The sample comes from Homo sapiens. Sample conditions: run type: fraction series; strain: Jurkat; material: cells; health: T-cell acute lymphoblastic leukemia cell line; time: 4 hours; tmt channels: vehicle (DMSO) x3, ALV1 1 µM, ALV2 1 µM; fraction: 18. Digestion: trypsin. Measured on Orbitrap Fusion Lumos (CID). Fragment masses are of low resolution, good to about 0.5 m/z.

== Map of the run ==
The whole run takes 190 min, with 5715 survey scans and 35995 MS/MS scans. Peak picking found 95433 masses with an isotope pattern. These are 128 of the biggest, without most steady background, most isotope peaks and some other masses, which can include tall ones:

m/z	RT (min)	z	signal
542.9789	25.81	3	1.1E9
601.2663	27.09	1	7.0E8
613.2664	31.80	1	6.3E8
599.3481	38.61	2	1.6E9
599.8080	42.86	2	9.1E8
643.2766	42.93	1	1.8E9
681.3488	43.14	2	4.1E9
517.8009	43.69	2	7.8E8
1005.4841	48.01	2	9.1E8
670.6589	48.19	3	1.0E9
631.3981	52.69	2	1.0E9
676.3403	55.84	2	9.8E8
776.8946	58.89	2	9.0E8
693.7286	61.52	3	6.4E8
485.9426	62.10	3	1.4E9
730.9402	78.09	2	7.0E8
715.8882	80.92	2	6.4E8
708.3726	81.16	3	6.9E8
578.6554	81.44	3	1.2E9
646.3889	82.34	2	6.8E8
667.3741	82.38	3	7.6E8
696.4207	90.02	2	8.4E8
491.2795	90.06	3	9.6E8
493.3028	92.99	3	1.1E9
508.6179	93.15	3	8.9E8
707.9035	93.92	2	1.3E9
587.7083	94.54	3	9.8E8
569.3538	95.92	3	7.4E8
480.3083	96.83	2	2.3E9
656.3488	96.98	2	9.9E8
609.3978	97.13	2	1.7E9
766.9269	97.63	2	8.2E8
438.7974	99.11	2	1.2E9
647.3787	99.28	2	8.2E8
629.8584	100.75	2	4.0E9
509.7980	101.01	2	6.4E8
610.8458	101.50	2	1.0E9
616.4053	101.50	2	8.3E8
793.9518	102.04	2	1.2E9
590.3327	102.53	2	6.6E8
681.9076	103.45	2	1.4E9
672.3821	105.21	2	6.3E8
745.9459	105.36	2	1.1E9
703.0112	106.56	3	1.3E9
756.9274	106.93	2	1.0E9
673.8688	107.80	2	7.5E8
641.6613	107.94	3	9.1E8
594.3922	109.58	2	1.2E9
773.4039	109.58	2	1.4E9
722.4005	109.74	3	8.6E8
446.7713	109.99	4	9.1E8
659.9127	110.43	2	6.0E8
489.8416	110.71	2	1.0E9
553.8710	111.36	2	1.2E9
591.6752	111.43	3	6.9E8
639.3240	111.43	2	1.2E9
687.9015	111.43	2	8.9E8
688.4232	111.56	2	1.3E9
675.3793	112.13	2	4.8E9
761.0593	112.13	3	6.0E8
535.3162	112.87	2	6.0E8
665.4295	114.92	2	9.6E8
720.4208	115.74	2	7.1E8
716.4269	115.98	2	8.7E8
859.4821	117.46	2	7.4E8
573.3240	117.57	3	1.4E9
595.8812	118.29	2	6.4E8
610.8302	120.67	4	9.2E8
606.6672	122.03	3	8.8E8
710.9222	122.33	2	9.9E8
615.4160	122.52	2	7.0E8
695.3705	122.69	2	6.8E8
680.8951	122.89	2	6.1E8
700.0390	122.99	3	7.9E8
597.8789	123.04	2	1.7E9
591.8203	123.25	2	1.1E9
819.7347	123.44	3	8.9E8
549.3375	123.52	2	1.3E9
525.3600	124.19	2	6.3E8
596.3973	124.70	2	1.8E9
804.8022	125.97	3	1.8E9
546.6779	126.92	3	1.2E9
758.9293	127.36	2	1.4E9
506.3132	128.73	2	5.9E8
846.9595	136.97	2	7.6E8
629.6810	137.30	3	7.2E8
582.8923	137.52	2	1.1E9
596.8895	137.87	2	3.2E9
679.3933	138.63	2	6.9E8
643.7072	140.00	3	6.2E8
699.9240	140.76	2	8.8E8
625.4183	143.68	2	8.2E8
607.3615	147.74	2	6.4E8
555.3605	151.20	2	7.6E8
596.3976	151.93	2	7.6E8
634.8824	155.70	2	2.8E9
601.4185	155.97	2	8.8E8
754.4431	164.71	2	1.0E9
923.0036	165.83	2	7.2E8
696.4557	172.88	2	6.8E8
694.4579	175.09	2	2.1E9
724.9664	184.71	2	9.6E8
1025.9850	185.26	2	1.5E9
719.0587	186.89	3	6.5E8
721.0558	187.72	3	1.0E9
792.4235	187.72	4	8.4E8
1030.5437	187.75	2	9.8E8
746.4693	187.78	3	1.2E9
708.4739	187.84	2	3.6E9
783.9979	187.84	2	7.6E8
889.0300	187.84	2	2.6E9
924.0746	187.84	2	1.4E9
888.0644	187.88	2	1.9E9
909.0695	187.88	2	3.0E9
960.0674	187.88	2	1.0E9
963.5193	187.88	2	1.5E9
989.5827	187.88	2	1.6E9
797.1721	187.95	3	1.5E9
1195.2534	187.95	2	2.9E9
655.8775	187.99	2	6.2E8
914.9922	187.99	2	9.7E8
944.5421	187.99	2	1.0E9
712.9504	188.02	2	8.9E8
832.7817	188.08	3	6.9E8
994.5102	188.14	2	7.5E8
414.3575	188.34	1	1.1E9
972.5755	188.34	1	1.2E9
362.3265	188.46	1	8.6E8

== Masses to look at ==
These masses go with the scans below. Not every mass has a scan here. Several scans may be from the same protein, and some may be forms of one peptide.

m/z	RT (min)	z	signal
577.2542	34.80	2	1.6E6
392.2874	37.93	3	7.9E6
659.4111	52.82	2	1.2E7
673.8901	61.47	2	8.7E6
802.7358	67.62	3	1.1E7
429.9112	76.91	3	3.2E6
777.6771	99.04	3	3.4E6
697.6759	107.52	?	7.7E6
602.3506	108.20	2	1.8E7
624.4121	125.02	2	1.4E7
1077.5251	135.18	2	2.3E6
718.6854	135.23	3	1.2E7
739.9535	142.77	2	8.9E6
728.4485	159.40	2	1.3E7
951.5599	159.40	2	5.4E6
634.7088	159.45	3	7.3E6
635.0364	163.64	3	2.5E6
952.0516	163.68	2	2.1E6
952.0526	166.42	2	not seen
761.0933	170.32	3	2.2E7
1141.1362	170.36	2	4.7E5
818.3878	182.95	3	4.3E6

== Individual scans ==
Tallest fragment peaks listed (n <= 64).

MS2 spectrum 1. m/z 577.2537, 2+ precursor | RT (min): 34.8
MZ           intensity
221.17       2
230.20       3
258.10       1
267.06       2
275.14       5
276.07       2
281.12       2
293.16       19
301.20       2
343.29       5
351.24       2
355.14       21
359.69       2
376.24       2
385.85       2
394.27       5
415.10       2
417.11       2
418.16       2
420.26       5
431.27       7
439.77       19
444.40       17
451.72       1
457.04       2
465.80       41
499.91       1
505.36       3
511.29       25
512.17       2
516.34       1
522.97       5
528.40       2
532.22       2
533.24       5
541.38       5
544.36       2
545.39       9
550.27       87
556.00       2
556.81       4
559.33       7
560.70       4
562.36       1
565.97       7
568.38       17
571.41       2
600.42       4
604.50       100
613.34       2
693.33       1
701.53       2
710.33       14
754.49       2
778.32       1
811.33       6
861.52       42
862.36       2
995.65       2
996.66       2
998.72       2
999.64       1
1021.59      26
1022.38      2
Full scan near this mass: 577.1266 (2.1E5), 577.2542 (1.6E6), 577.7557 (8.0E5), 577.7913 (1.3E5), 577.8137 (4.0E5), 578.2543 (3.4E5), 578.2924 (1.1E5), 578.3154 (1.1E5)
Peak assignments:
275.14	y2-H2O
293.16	y2
343.29	b1
444.40	b2
532.22	y4-H2O
533.24	y4-NH3
550.27	y4
568.38	precursor-H2O^2
604.50	b3
701.53	b4
710.33	y5
811.33	y6
861.52	b5
862.36	b5 13C
1021.59	b6
Leading candidate: [TMT6plex]-LTC[Carbamidomethyl]PC[Carbamidomethyl]C[Carbamidomethyl]N - confident

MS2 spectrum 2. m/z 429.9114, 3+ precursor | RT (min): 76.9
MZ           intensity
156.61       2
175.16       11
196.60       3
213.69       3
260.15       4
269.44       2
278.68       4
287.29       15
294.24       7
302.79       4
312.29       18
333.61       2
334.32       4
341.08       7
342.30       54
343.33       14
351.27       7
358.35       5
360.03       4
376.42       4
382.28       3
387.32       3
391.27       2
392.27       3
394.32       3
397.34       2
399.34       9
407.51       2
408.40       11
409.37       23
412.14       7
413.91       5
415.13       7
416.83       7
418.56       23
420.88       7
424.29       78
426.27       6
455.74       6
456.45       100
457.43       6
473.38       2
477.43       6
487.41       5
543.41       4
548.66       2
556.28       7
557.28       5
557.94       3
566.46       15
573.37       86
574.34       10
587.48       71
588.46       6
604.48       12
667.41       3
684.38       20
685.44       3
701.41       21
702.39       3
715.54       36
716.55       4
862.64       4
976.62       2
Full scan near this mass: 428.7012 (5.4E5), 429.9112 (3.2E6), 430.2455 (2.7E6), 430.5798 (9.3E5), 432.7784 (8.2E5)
Peak assignments:
175.16	y1
287.29	y4^2
312.29	y2
351.27	y5^2
358.35	b4^2
408.40	y6-NH3^2 or y3-H2O
409.37	y3-NH3
416.83	y6^2
424.29	precursor-H2O^3
426.27	y3
456.45	b2
457.43	b2 13C
473.38	y7^2
573.37	y4
574.34	y4 13C
587.48	b3
588.46	b3 13C
684.38	y5-NH3
685.44	y5-NH3 13C
701.41	y5
702.39	y5 13C
715.54	b4
716.55	b4 13C
862.64	b5
976.62	b6
Leading candidate: [TMT6plex]-LLMQFNHR - confident

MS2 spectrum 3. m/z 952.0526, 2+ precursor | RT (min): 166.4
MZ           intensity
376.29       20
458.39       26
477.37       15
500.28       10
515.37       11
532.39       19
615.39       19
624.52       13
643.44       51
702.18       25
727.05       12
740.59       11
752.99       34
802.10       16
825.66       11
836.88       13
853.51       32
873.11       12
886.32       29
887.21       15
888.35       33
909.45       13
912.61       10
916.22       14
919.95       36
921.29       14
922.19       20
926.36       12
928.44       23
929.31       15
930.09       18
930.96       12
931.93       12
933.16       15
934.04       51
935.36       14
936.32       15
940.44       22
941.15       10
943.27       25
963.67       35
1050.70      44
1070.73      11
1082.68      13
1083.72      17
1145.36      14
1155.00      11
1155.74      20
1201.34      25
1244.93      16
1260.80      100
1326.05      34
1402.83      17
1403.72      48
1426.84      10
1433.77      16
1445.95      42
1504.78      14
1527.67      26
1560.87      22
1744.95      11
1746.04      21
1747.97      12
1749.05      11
Peak assignments:
376.29	y1
458.39	b2
477.37	y2
515.37	b3
615.39	a4
624.52	y3
643.44	b4
740.59	b5
853.51	b6
912.61	a7
940.44	b7
943.27	precursor-H2O^2
963.67	y6
1050.70	y7
1260.80	y9
1426.84	b11
1445.95	y11
1560.87	y12
Leading candidate: [TMT6plex]-IN[Deamidated]GQPISPELFTK[TMT6plex] - confident

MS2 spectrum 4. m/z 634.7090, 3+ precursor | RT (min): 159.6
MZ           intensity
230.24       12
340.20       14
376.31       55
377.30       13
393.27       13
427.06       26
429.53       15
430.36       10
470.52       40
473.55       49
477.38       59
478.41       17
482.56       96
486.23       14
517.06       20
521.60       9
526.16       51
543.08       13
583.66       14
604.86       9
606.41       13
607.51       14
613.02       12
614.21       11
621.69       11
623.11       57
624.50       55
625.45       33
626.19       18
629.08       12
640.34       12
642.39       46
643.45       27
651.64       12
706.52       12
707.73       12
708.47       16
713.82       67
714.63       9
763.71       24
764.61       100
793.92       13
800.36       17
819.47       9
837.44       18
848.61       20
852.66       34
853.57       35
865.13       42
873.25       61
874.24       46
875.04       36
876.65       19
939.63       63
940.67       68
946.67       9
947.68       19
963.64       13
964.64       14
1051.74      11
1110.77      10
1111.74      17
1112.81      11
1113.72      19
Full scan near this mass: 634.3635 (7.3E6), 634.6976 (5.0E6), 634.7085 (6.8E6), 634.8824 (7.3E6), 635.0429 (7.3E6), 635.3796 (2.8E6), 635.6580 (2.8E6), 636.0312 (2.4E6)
Compared with scan 3, the neutral mass is about 0.99 Da lighter. Shared peaks include scan 3's y1, y2, y3 and y6.
Peak assignments:
376.31	y1
377.30	y1 13C
427.06	b6^2
470.52	b7^2
477.38	y2
478.41	y2 13C
482.56	y6^2
526.16	y7^2
583.66	b9^2
606.41	y3-H2O
624.50	y3
629.08	precursor-H2O^3
642.39	b4
713.82	b11^2
848.61	y5-H2O
852.66	b6
939.63	b7
963.64	y6
Leading candidate: [TMT6plex]-INGQPISPELFTK[TMT6plex] - confident

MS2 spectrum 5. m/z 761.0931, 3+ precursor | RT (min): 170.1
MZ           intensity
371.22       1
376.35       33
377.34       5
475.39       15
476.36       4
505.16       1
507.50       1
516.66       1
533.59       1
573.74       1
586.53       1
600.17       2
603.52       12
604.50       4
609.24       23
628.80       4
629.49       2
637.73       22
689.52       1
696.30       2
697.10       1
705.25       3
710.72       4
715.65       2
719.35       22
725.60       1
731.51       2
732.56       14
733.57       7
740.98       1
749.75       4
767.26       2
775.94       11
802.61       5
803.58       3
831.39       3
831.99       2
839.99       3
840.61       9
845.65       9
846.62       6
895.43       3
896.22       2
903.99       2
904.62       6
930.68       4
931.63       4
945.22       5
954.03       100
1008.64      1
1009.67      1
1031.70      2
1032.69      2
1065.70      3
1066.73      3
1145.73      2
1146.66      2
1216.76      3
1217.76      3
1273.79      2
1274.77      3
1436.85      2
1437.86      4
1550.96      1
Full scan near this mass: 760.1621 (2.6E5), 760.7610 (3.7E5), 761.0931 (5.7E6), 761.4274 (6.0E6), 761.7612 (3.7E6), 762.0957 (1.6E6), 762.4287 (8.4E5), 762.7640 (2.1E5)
Peak assignments:
376.35	y1
377.34	y1 13C
475.39	y2
476.36	y2 13C
603.52	y3
604.50	y3 13C
609.24	b9^2
637.73	b10^2
689.52	b4
719.35	b11^2
731.51	y11-H2O^2
732.56	y4
733.57	y4 13C
802.61	b5
803.58	b5 13C
839.99	b13^2
845.65	y5
846.62	y5 13C
930.68	b6
1031.70	b7
1065.70	y7
1145.73	b8
1216.76	b9
1273.79	b10
1436.85	b11
Leading candidate: [TMT6plex]-MLNTLQTNAGYLEQVK[TMT6plex] - confident

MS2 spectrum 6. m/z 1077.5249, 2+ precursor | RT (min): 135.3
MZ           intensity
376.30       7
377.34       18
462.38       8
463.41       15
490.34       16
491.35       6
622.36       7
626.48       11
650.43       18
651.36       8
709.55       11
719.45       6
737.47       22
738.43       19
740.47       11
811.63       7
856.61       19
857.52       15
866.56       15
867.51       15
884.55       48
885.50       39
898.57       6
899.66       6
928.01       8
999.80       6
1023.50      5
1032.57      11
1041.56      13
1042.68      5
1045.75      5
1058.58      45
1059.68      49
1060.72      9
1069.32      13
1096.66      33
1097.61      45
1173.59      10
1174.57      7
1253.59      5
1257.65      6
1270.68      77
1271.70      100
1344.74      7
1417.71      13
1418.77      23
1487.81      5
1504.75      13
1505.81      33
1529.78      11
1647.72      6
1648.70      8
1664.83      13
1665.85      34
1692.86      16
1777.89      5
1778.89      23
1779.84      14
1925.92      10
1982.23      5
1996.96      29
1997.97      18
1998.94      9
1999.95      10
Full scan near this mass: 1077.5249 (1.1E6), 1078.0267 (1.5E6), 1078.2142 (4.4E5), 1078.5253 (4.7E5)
Peak assignments:
376.30	y1
377.34	b1
462.38	a2
463.41	y2
490.34	b2
491.35	b2 13C
622.36	a3
626.48	y3
650.43	b3
651.36	b3 13C
709.55	y10^2 or a4
719.45	b4-H2O
737.47	b4
740.47	y4
811.63	y5
856.61	a5
866.56	b5-H2O
867.51	b5-NH3
884.55	b5
898.57	y6
1041.56	y7-NH3
1042.68	y7-NH3 13C
1058.58	y7
1096.66	b7
1173.59	y8
1174.57	y8 13C
1253.59	y9-NH3
1270.68	y9
1417.71	y10
1487.81	y11-NH3
1504.75	y11
1647.72	y12-NH3
1664.83	y12
1777.89	y13
1778.89	b13
1779.84	b13 13C
Leading candidate: [TMT6plex]-FIC[Carbamidomethyl]SFPDC[Carbamidomethyl]SANYSK[TMT6plex] - confident

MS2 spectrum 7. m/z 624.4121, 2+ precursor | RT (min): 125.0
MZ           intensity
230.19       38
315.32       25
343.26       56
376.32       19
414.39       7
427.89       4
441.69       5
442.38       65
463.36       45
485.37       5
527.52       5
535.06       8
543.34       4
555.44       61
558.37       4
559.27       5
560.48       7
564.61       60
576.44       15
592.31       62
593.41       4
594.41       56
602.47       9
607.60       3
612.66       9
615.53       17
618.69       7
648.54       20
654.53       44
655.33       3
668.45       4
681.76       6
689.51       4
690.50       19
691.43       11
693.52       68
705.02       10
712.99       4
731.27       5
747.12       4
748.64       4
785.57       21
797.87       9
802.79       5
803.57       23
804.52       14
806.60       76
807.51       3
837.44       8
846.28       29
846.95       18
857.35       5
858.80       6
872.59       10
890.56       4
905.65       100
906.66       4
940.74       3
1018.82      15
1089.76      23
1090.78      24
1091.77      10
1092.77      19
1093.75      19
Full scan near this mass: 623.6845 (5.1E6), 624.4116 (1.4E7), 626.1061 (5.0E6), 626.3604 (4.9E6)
Peak assignments:
315.32	a1
343.26	b1
376.32	y1
414.39	a2
442.38	b2
463.36	y2
527.52	a3
555.44	b3
576.44	y3-H2O
594.41	y3
615.53	precursor-H2O^2
654.53	b4
693.52	y4
785.57	b5
806.60	y5
807.51	y5 13C
872.59	b6
905.65	y6
906.66	y6 13C
Leading candidate: [TMT6plex]-IVIVMSK[TMT6plex] - probable; [TMT6plex]-LVLVMSK[TMT6plex] - unlikely
Leucine and isoleucine cannot be told apart here.

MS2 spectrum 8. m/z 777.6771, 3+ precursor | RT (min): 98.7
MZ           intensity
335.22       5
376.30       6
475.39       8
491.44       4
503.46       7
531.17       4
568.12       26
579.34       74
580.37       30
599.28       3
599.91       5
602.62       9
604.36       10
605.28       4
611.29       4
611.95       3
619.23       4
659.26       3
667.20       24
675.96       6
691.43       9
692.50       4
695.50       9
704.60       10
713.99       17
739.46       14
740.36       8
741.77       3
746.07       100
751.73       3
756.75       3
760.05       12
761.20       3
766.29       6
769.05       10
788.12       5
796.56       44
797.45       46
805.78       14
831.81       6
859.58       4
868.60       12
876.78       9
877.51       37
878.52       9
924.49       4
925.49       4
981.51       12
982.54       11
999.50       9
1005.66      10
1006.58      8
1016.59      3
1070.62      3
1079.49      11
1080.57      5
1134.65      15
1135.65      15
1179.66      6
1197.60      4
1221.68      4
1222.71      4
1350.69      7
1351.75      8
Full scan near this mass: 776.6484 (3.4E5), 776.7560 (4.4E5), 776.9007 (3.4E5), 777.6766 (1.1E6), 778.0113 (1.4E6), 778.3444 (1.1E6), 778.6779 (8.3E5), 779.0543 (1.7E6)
Peak assignments:
335.22	y2
475.39	a2
491.44	y8^2
503.46	b2
568.12	b7^2
579.34	y4
580.37	y4 13C
599.28	y10^2
602.62	b8-H2O^2
604.36	b3
605.28	b3 13C
611.29	b8^2
675.96	b9^2
691.43	b4
692.50	b4 13C
695.50	b10-H2O^2
704.60	b10^2
739.46	y5
740.36	y5 13C
788.12	b12-H2O^2
796.56	y6
859.58	b5-H2O
876.78	b13^2
877.51	b5
878.52	b5 13C
924.49	y7
925.49	b14^2
981.51	y8
1005.66	b6
1006.58	b6 13C
1134.65	b7
1197.60	y10
1221.68	b8
1350.69	b9
Leading candidate: [TMT6plex]-C[Carbamidomethyl]LTSWQESEGQGC[Carbamidomethyl]PFC[Carbamidomethyl]R - confident

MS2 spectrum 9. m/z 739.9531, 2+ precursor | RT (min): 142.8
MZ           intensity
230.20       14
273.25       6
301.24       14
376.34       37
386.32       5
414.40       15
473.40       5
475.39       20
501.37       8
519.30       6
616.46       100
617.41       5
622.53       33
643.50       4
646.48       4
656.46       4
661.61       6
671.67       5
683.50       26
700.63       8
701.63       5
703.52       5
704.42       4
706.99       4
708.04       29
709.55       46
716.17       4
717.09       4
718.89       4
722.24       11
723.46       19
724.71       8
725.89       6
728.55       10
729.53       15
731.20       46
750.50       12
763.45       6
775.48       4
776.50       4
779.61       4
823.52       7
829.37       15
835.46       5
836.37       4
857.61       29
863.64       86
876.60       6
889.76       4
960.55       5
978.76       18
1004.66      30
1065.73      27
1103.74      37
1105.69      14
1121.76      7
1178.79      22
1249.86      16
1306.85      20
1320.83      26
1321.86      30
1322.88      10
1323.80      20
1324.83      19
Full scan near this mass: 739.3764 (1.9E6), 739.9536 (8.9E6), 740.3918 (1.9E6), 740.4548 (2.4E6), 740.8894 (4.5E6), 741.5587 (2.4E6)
Peak assignments:
273.25	a1
301.24	b1
376.34	y1
386.32	a2
414.40	b2
473.40	a3
475.39	y2
501.37	b3
616.46	b4
617.41	b4 13C
622.53	y3
729.53	b5
731.20	precursor-H2O^2
750.50	y4
857.61	b6
863.64	y5
978.76	y6
1004.66	b7
1065.73	y7
1103.74	b8
1178.79	y8
Leading candidate: [TMT6plex]-ALSDLQFVK[TMT6plex] - confident

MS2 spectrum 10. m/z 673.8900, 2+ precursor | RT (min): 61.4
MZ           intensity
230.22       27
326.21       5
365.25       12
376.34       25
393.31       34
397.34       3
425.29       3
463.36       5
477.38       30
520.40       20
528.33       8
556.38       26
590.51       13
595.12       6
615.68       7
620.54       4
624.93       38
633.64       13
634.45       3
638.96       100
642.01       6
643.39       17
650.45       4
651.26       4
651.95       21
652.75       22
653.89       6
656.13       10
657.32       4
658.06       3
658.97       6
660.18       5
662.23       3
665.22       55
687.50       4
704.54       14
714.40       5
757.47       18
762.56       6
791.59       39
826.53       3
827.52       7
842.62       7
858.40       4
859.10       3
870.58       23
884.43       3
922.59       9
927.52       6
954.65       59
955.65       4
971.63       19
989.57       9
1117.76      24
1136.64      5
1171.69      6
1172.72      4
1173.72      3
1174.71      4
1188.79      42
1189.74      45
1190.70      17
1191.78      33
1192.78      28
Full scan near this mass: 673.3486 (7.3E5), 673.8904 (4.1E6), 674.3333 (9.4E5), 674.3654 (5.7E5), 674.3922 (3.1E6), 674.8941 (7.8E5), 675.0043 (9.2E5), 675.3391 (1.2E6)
Peak assignments:
365.25	a1
376.34	y1
393.31	b1
477.38	y2
528.33	a2
556.38	b2
590.51	y3
643.39	b3
665.22	precursor-H2O^2
687.50	y4-NH3
704.54	y4
757.47	b4
791.59	y5
842.62	a5
870.58	b5
954.65	y6
955.65	y6 13C
971.63	b6
Leading candidate: [TMT6plex]-YYSNLTK[TMT6plex] - confident

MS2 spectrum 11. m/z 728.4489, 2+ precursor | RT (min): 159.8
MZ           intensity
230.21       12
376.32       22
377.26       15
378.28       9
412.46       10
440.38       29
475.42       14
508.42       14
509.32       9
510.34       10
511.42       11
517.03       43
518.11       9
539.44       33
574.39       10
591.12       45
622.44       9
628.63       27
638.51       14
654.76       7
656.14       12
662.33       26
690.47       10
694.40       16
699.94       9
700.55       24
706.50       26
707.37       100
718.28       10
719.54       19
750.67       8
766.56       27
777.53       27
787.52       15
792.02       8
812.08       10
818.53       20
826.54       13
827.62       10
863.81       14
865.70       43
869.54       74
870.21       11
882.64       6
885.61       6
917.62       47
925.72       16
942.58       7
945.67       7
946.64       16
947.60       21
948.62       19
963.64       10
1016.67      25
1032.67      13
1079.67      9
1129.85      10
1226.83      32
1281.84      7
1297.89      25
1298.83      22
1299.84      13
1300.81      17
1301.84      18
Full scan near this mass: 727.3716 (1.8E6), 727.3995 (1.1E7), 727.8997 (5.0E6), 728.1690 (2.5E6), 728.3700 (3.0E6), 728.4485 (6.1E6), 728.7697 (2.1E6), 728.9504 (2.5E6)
Peak assignments:
412.46	a2
440.38	b2
511.42	a3
539.44	b3
574.39	y5-NH3
638.51	b4
690.47	y6
719.54	precursor-H2O^2
766.56	b5
818.53	y7
865.70	b6
917.62	y8
945.67	b7-NH3
1016.67	y9
1129.85	y10
1281.84	b10
Leading candidate: [TMT6plex]-PLVVQVPTFAR - confident

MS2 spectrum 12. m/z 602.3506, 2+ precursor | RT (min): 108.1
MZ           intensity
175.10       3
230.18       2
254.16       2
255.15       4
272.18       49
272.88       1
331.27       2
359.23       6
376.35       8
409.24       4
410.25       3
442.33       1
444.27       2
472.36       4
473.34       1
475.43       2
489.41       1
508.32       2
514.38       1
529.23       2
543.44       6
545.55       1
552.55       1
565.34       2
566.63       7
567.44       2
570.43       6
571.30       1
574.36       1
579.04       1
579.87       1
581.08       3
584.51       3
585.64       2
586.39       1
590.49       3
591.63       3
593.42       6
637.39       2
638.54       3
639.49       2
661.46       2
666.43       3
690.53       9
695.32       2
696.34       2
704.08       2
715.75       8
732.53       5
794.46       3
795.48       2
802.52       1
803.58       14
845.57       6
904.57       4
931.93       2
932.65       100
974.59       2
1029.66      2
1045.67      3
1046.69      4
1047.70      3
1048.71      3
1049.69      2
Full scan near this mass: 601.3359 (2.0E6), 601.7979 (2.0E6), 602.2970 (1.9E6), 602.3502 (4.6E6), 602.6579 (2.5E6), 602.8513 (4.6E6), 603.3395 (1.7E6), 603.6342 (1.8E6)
Peak assignments:
175.10	y1
254.16	y2-H2O
255.15	y2-NH3
272.18	y2
359.23	b1
472.36	b2
473.34	b2 13C
543.44	b3
593.42	precursor-H2O^2
661.46	y5
690.53	b4
732.53	y6
803.58	b5
845.57	y7
904.57	a6
932.65	b6
1029.66	b7
Leading candidate: [TMT6plex]-EIAFLEPR - confident

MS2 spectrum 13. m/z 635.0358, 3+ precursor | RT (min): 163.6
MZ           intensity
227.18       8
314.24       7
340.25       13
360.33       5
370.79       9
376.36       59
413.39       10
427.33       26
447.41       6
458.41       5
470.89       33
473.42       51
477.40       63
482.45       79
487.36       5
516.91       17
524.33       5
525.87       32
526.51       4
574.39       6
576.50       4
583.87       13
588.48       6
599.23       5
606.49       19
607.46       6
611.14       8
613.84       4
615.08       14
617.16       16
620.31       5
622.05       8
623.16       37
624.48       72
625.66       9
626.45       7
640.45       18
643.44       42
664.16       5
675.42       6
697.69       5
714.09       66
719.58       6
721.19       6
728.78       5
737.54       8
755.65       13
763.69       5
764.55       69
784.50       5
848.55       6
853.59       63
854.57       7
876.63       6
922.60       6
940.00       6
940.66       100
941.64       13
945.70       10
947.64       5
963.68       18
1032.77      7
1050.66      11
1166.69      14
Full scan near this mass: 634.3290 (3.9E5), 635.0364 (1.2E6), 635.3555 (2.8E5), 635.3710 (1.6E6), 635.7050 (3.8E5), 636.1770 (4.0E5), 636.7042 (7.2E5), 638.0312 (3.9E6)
The same neutral mass as scan 3, in a different charge state, but 3 min earlier. Recurring here: scan 3's b4, b6, b7, y1, y2, y3, y6 and y7.
Peak assignments:
370.79	b5^2
376.36	y1
427.33	b6^2
458.41	b2
470.89	b7^2
477.40	y2
482.45	y6^2
487.36	a3
516.91	y7-H2O^2
525.87	y7^2
583.87	b9^2
606.49	y3-H2O
622.05	y9-H2O^2
624.48	y3
625.66	y3 13C
640.45	b10^2
643.44	b4
714.09	b11^2
719.58	y4-H2O
737.54	y4
755.65	b12-H2O^2
764.55	b12^2
848.55	y5-H2O
853.59	b6
854.57	b6 13C
922.60	b7-H2O
940.66	b7
941.64	b7 13C
963.68	y6
1050.66	y7
1166.69	b9
Leading candidate: [TMT6plex]-IN[Deamidated]GQPISPELFTK[TMT6plex] - probable

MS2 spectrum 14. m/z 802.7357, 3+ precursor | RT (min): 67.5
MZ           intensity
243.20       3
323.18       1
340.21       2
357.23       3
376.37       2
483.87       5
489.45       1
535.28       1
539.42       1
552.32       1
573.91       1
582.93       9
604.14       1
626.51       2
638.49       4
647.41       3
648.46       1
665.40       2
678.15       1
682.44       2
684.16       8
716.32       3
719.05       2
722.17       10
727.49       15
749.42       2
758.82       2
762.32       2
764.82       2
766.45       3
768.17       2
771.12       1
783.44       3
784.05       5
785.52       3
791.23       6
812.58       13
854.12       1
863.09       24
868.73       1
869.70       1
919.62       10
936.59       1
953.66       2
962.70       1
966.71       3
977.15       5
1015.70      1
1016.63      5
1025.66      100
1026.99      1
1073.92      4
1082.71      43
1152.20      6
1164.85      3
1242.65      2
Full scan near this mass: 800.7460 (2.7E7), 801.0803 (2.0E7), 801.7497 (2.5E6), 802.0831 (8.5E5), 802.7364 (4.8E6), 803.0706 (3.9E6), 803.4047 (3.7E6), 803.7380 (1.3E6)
Peak assignments:
243.20	b2
357.23	b3
376.37	y1
483.87	y6^2
582.93	y8^2
638.49	y9-H2O^2
647.41	y9^2
665.40	b6-NH3
682.44	b6
684.16	y16^3
722.17	y17^3
727.49	y10^2
764.82	y18^3
766.45	b7-NH3
783.44	b7
784.05	y11^2
812.58	y12^2
863.09	y13^2
919.62	y14^2
966.71	y6
977.15	y15^2
1025.66	y16^2
1082.71	y17^2
1164.85	y8
1242.65	b11
Leading candidate: NQNPDLTGLC[Carbamidomethyl]EPTPQDHIK[TMT6plex] - confident

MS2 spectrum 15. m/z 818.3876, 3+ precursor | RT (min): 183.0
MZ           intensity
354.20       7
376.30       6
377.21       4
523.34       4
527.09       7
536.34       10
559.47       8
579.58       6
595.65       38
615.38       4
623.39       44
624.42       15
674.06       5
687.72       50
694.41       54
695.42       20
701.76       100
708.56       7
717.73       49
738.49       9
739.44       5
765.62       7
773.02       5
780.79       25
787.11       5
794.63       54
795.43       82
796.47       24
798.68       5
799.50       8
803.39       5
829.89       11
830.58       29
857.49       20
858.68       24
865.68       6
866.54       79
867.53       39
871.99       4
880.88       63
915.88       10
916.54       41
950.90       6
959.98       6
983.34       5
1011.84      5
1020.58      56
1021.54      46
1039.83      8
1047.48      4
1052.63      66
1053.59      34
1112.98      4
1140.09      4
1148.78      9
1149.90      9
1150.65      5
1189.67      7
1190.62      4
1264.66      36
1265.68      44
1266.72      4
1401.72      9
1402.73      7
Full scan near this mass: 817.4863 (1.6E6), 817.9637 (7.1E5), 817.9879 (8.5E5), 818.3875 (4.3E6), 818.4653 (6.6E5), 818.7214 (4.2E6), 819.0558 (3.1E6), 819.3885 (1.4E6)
Peak assignments:
376.30	y1
536.34	y2
559.47	b7^2
595.65	y8^2
623.39	y3
624.42	y3 13C
694.41	b4
695.42	b4 13C
701.76	b9^2
708.56	y10-H2O^2
717.73	y10^2
738.49	y4
739.44	y4 13C
794.63	b10^2
795.43	y5
796.47	y5 13C
829.89	b11^2
857.49	b5
858.68	b12^2
866.54	y6
867.53	y6 13C
880.88	y12^2
915.88	b13^2
1020.58	b6
1039.83	b15^2
1052.63	y7
1053.59	y7 13C
1189.67	y8
1190.62	y8 13C
1264.66	b8
1401.72	b9
1402.73	b9 13C
Leading candidate: [TMT6plex]-MAFDYYPFHWAGDSC[Carbamidomethyl]K[TMT6plex] - confident

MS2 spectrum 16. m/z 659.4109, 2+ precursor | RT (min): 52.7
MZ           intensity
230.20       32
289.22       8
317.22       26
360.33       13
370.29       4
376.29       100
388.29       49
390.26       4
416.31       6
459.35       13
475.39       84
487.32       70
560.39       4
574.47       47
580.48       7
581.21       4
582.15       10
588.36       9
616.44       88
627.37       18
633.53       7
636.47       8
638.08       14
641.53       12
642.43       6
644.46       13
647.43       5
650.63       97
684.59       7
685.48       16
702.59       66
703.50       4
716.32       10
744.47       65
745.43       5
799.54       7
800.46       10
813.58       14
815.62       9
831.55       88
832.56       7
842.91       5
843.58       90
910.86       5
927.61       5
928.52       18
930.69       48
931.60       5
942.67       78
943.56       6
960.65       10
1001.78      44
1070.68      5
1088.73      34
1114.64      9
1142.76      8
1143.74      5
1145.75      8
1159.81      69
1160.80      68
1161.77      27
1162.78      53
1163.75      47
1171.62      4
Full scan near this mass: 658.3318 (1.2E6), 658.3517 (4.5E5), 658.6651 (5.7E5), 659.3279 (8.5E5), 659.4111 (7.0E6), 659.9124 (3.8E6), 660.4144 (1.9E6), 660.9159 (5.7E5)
Peak assignments:
289.22	a1
317.22	b1
360.33	a2
370.29	b2-H2O
376.29	y1
388.29	b2
416.31	y5^2
459.35	a3
475.39	y2
487.32	b3
574.47	y3
588.36	a4
616.44	b4
650.63	precursor-H2O^2
684.59	y4-H2O
685.48	y4-NH3
702.59	y4
703.50	y4 13C
744.47	b5
745.43	b5 13C
813.58	y5-H2O
831.55	y5
832.56	y5 13C
843.58	b6
930.69	y6
931.60	y6 13C
942.67	b7
943.56	b7 13C
1001.78	y7
Leading candidate: [TMT6plex]-SAVEQVVK[TMT6plex] - confident

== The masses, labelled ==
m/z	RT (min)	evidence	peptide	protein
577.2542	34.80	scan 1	[TMT6plex]-LTC[Carbamidomethyl]PC[Carbamidomethyl]C[Carbamidomethyl]N	RNF20 (or a close relative)
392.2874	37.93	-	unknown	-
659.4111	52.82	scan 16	[TMT6plex]-SAVEQVVK[TMT6plex]	RNF20
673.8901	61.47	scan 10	[TMT6plex]-YYSNLTK[TMT6plex]	EEF2K
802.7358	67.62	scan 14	NQNPDLTGLC[Carbamidomethyl]EPTPQDHIK[TMT6plex]	CBL
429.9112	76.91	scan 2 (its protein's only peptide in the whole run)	[TMT6plex]-LLMQFNHR	POLG (rests on one peptide)
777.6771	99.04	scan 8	[TMT6plex]-C[Carbamidomethyl]LTSWQESEGQGC[Carbamidomethyl]PFC[Carbamidomethyl]R	CBL
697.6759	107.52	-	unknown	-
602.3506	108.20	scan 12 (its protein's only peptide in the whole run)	[TMT6plex]-EIAFLEPR	TENT2 (rests on one peptide)
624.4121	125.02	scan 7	[TMT6plex]-IVIVMSK[TMT6plex]	CBX4 (or a close relative)
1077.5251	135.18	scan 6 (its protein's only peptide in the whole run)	[TMT6plex]-FIC[Carbamidomethyl]SFPDC[Carbamidomethyl]SANYSK[TMT6plex]	GTF3A (rests on one peptide)
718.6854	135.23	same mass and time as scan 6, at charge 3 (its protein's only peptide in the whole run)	[TMT6plex]-FIC[Carbamidomethyl]SFPDC[Carbamidomethyl]SANYSK[TMT6plex]	GTF3A (rests on one peptide)
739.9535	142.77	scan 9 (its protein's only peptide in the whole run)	[TMT6plex]-ALSDLQFVK[TMT6plex]	CNNM2 (rests on one peptide)
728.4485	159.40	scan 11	[TMT6plex]-PLVVQVPTFAR	CBX4
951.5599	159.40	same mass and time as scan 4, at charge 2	[TMT6plex]-INGQPISPELFTK[TMT6plex]	FPGS
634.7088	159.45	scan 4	[TMT6plex]-INGQPISPELFTK[TMT6plex]	FPGS
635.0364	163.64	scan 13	[TMT6plex]-IN[Deamidated]GQPISPELFTK[TMT6plex]	FPGS
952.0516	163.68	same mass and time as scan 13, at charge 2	[TMT6plex]-IN[Deamidated]GQPISPELFTK[TMT6plex]	FPGS
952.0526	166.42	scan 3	[TMT6plex]-IN[Deamidated]GQPISPELFTK[TMT6plex]	FPGS
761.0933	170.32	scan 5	[TMT6plex]-MLNTLQTNAGYLEQVK[TMT6plex]	FPGS
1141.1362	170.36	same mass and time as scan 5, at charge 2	[TMT6plex]-MLNTLQTNAGYLEQVK[TMT6plex]	FPGS
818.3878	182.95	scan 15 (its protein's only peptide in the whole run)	[TMT6plex]-MAFDYYPFHWAGDSC[Carbamidomethyl]K[TMT6plex]	BLTP3A (rests on one peptide)

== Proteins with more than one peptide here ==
- Scans 1 and 16: 2 peptides of E3 ubiquitin-protein ligase BRE1A (RNF20, Q5VTR2). These scans cover residues 369-376 and 920-926 of its 975 residues. 1 of the peptides could also come from a close relative.
- Scans 3, 4, 5 and 13: 2 peptides of Folylpolyglutamate synthase, mitochondrial (FPGS, Q05932). These scans cover residues 51-66 and 142-154 of its 587 residues.
- Scans 7 and 11: 2 peptides of E3 SUMO-protein ligase CBX4 (CBX4, O00257). These scans cover residues 78-88 and 262-268 of its 560 residues. 1 of the peptides could also come from a close relative.
- Scans 8 and 14: 2 peptides of E3 ubiquitin-protein ligase CBL (CBL, P22681). These scans cover residues 344-362 and 404-420 of its 906 residues.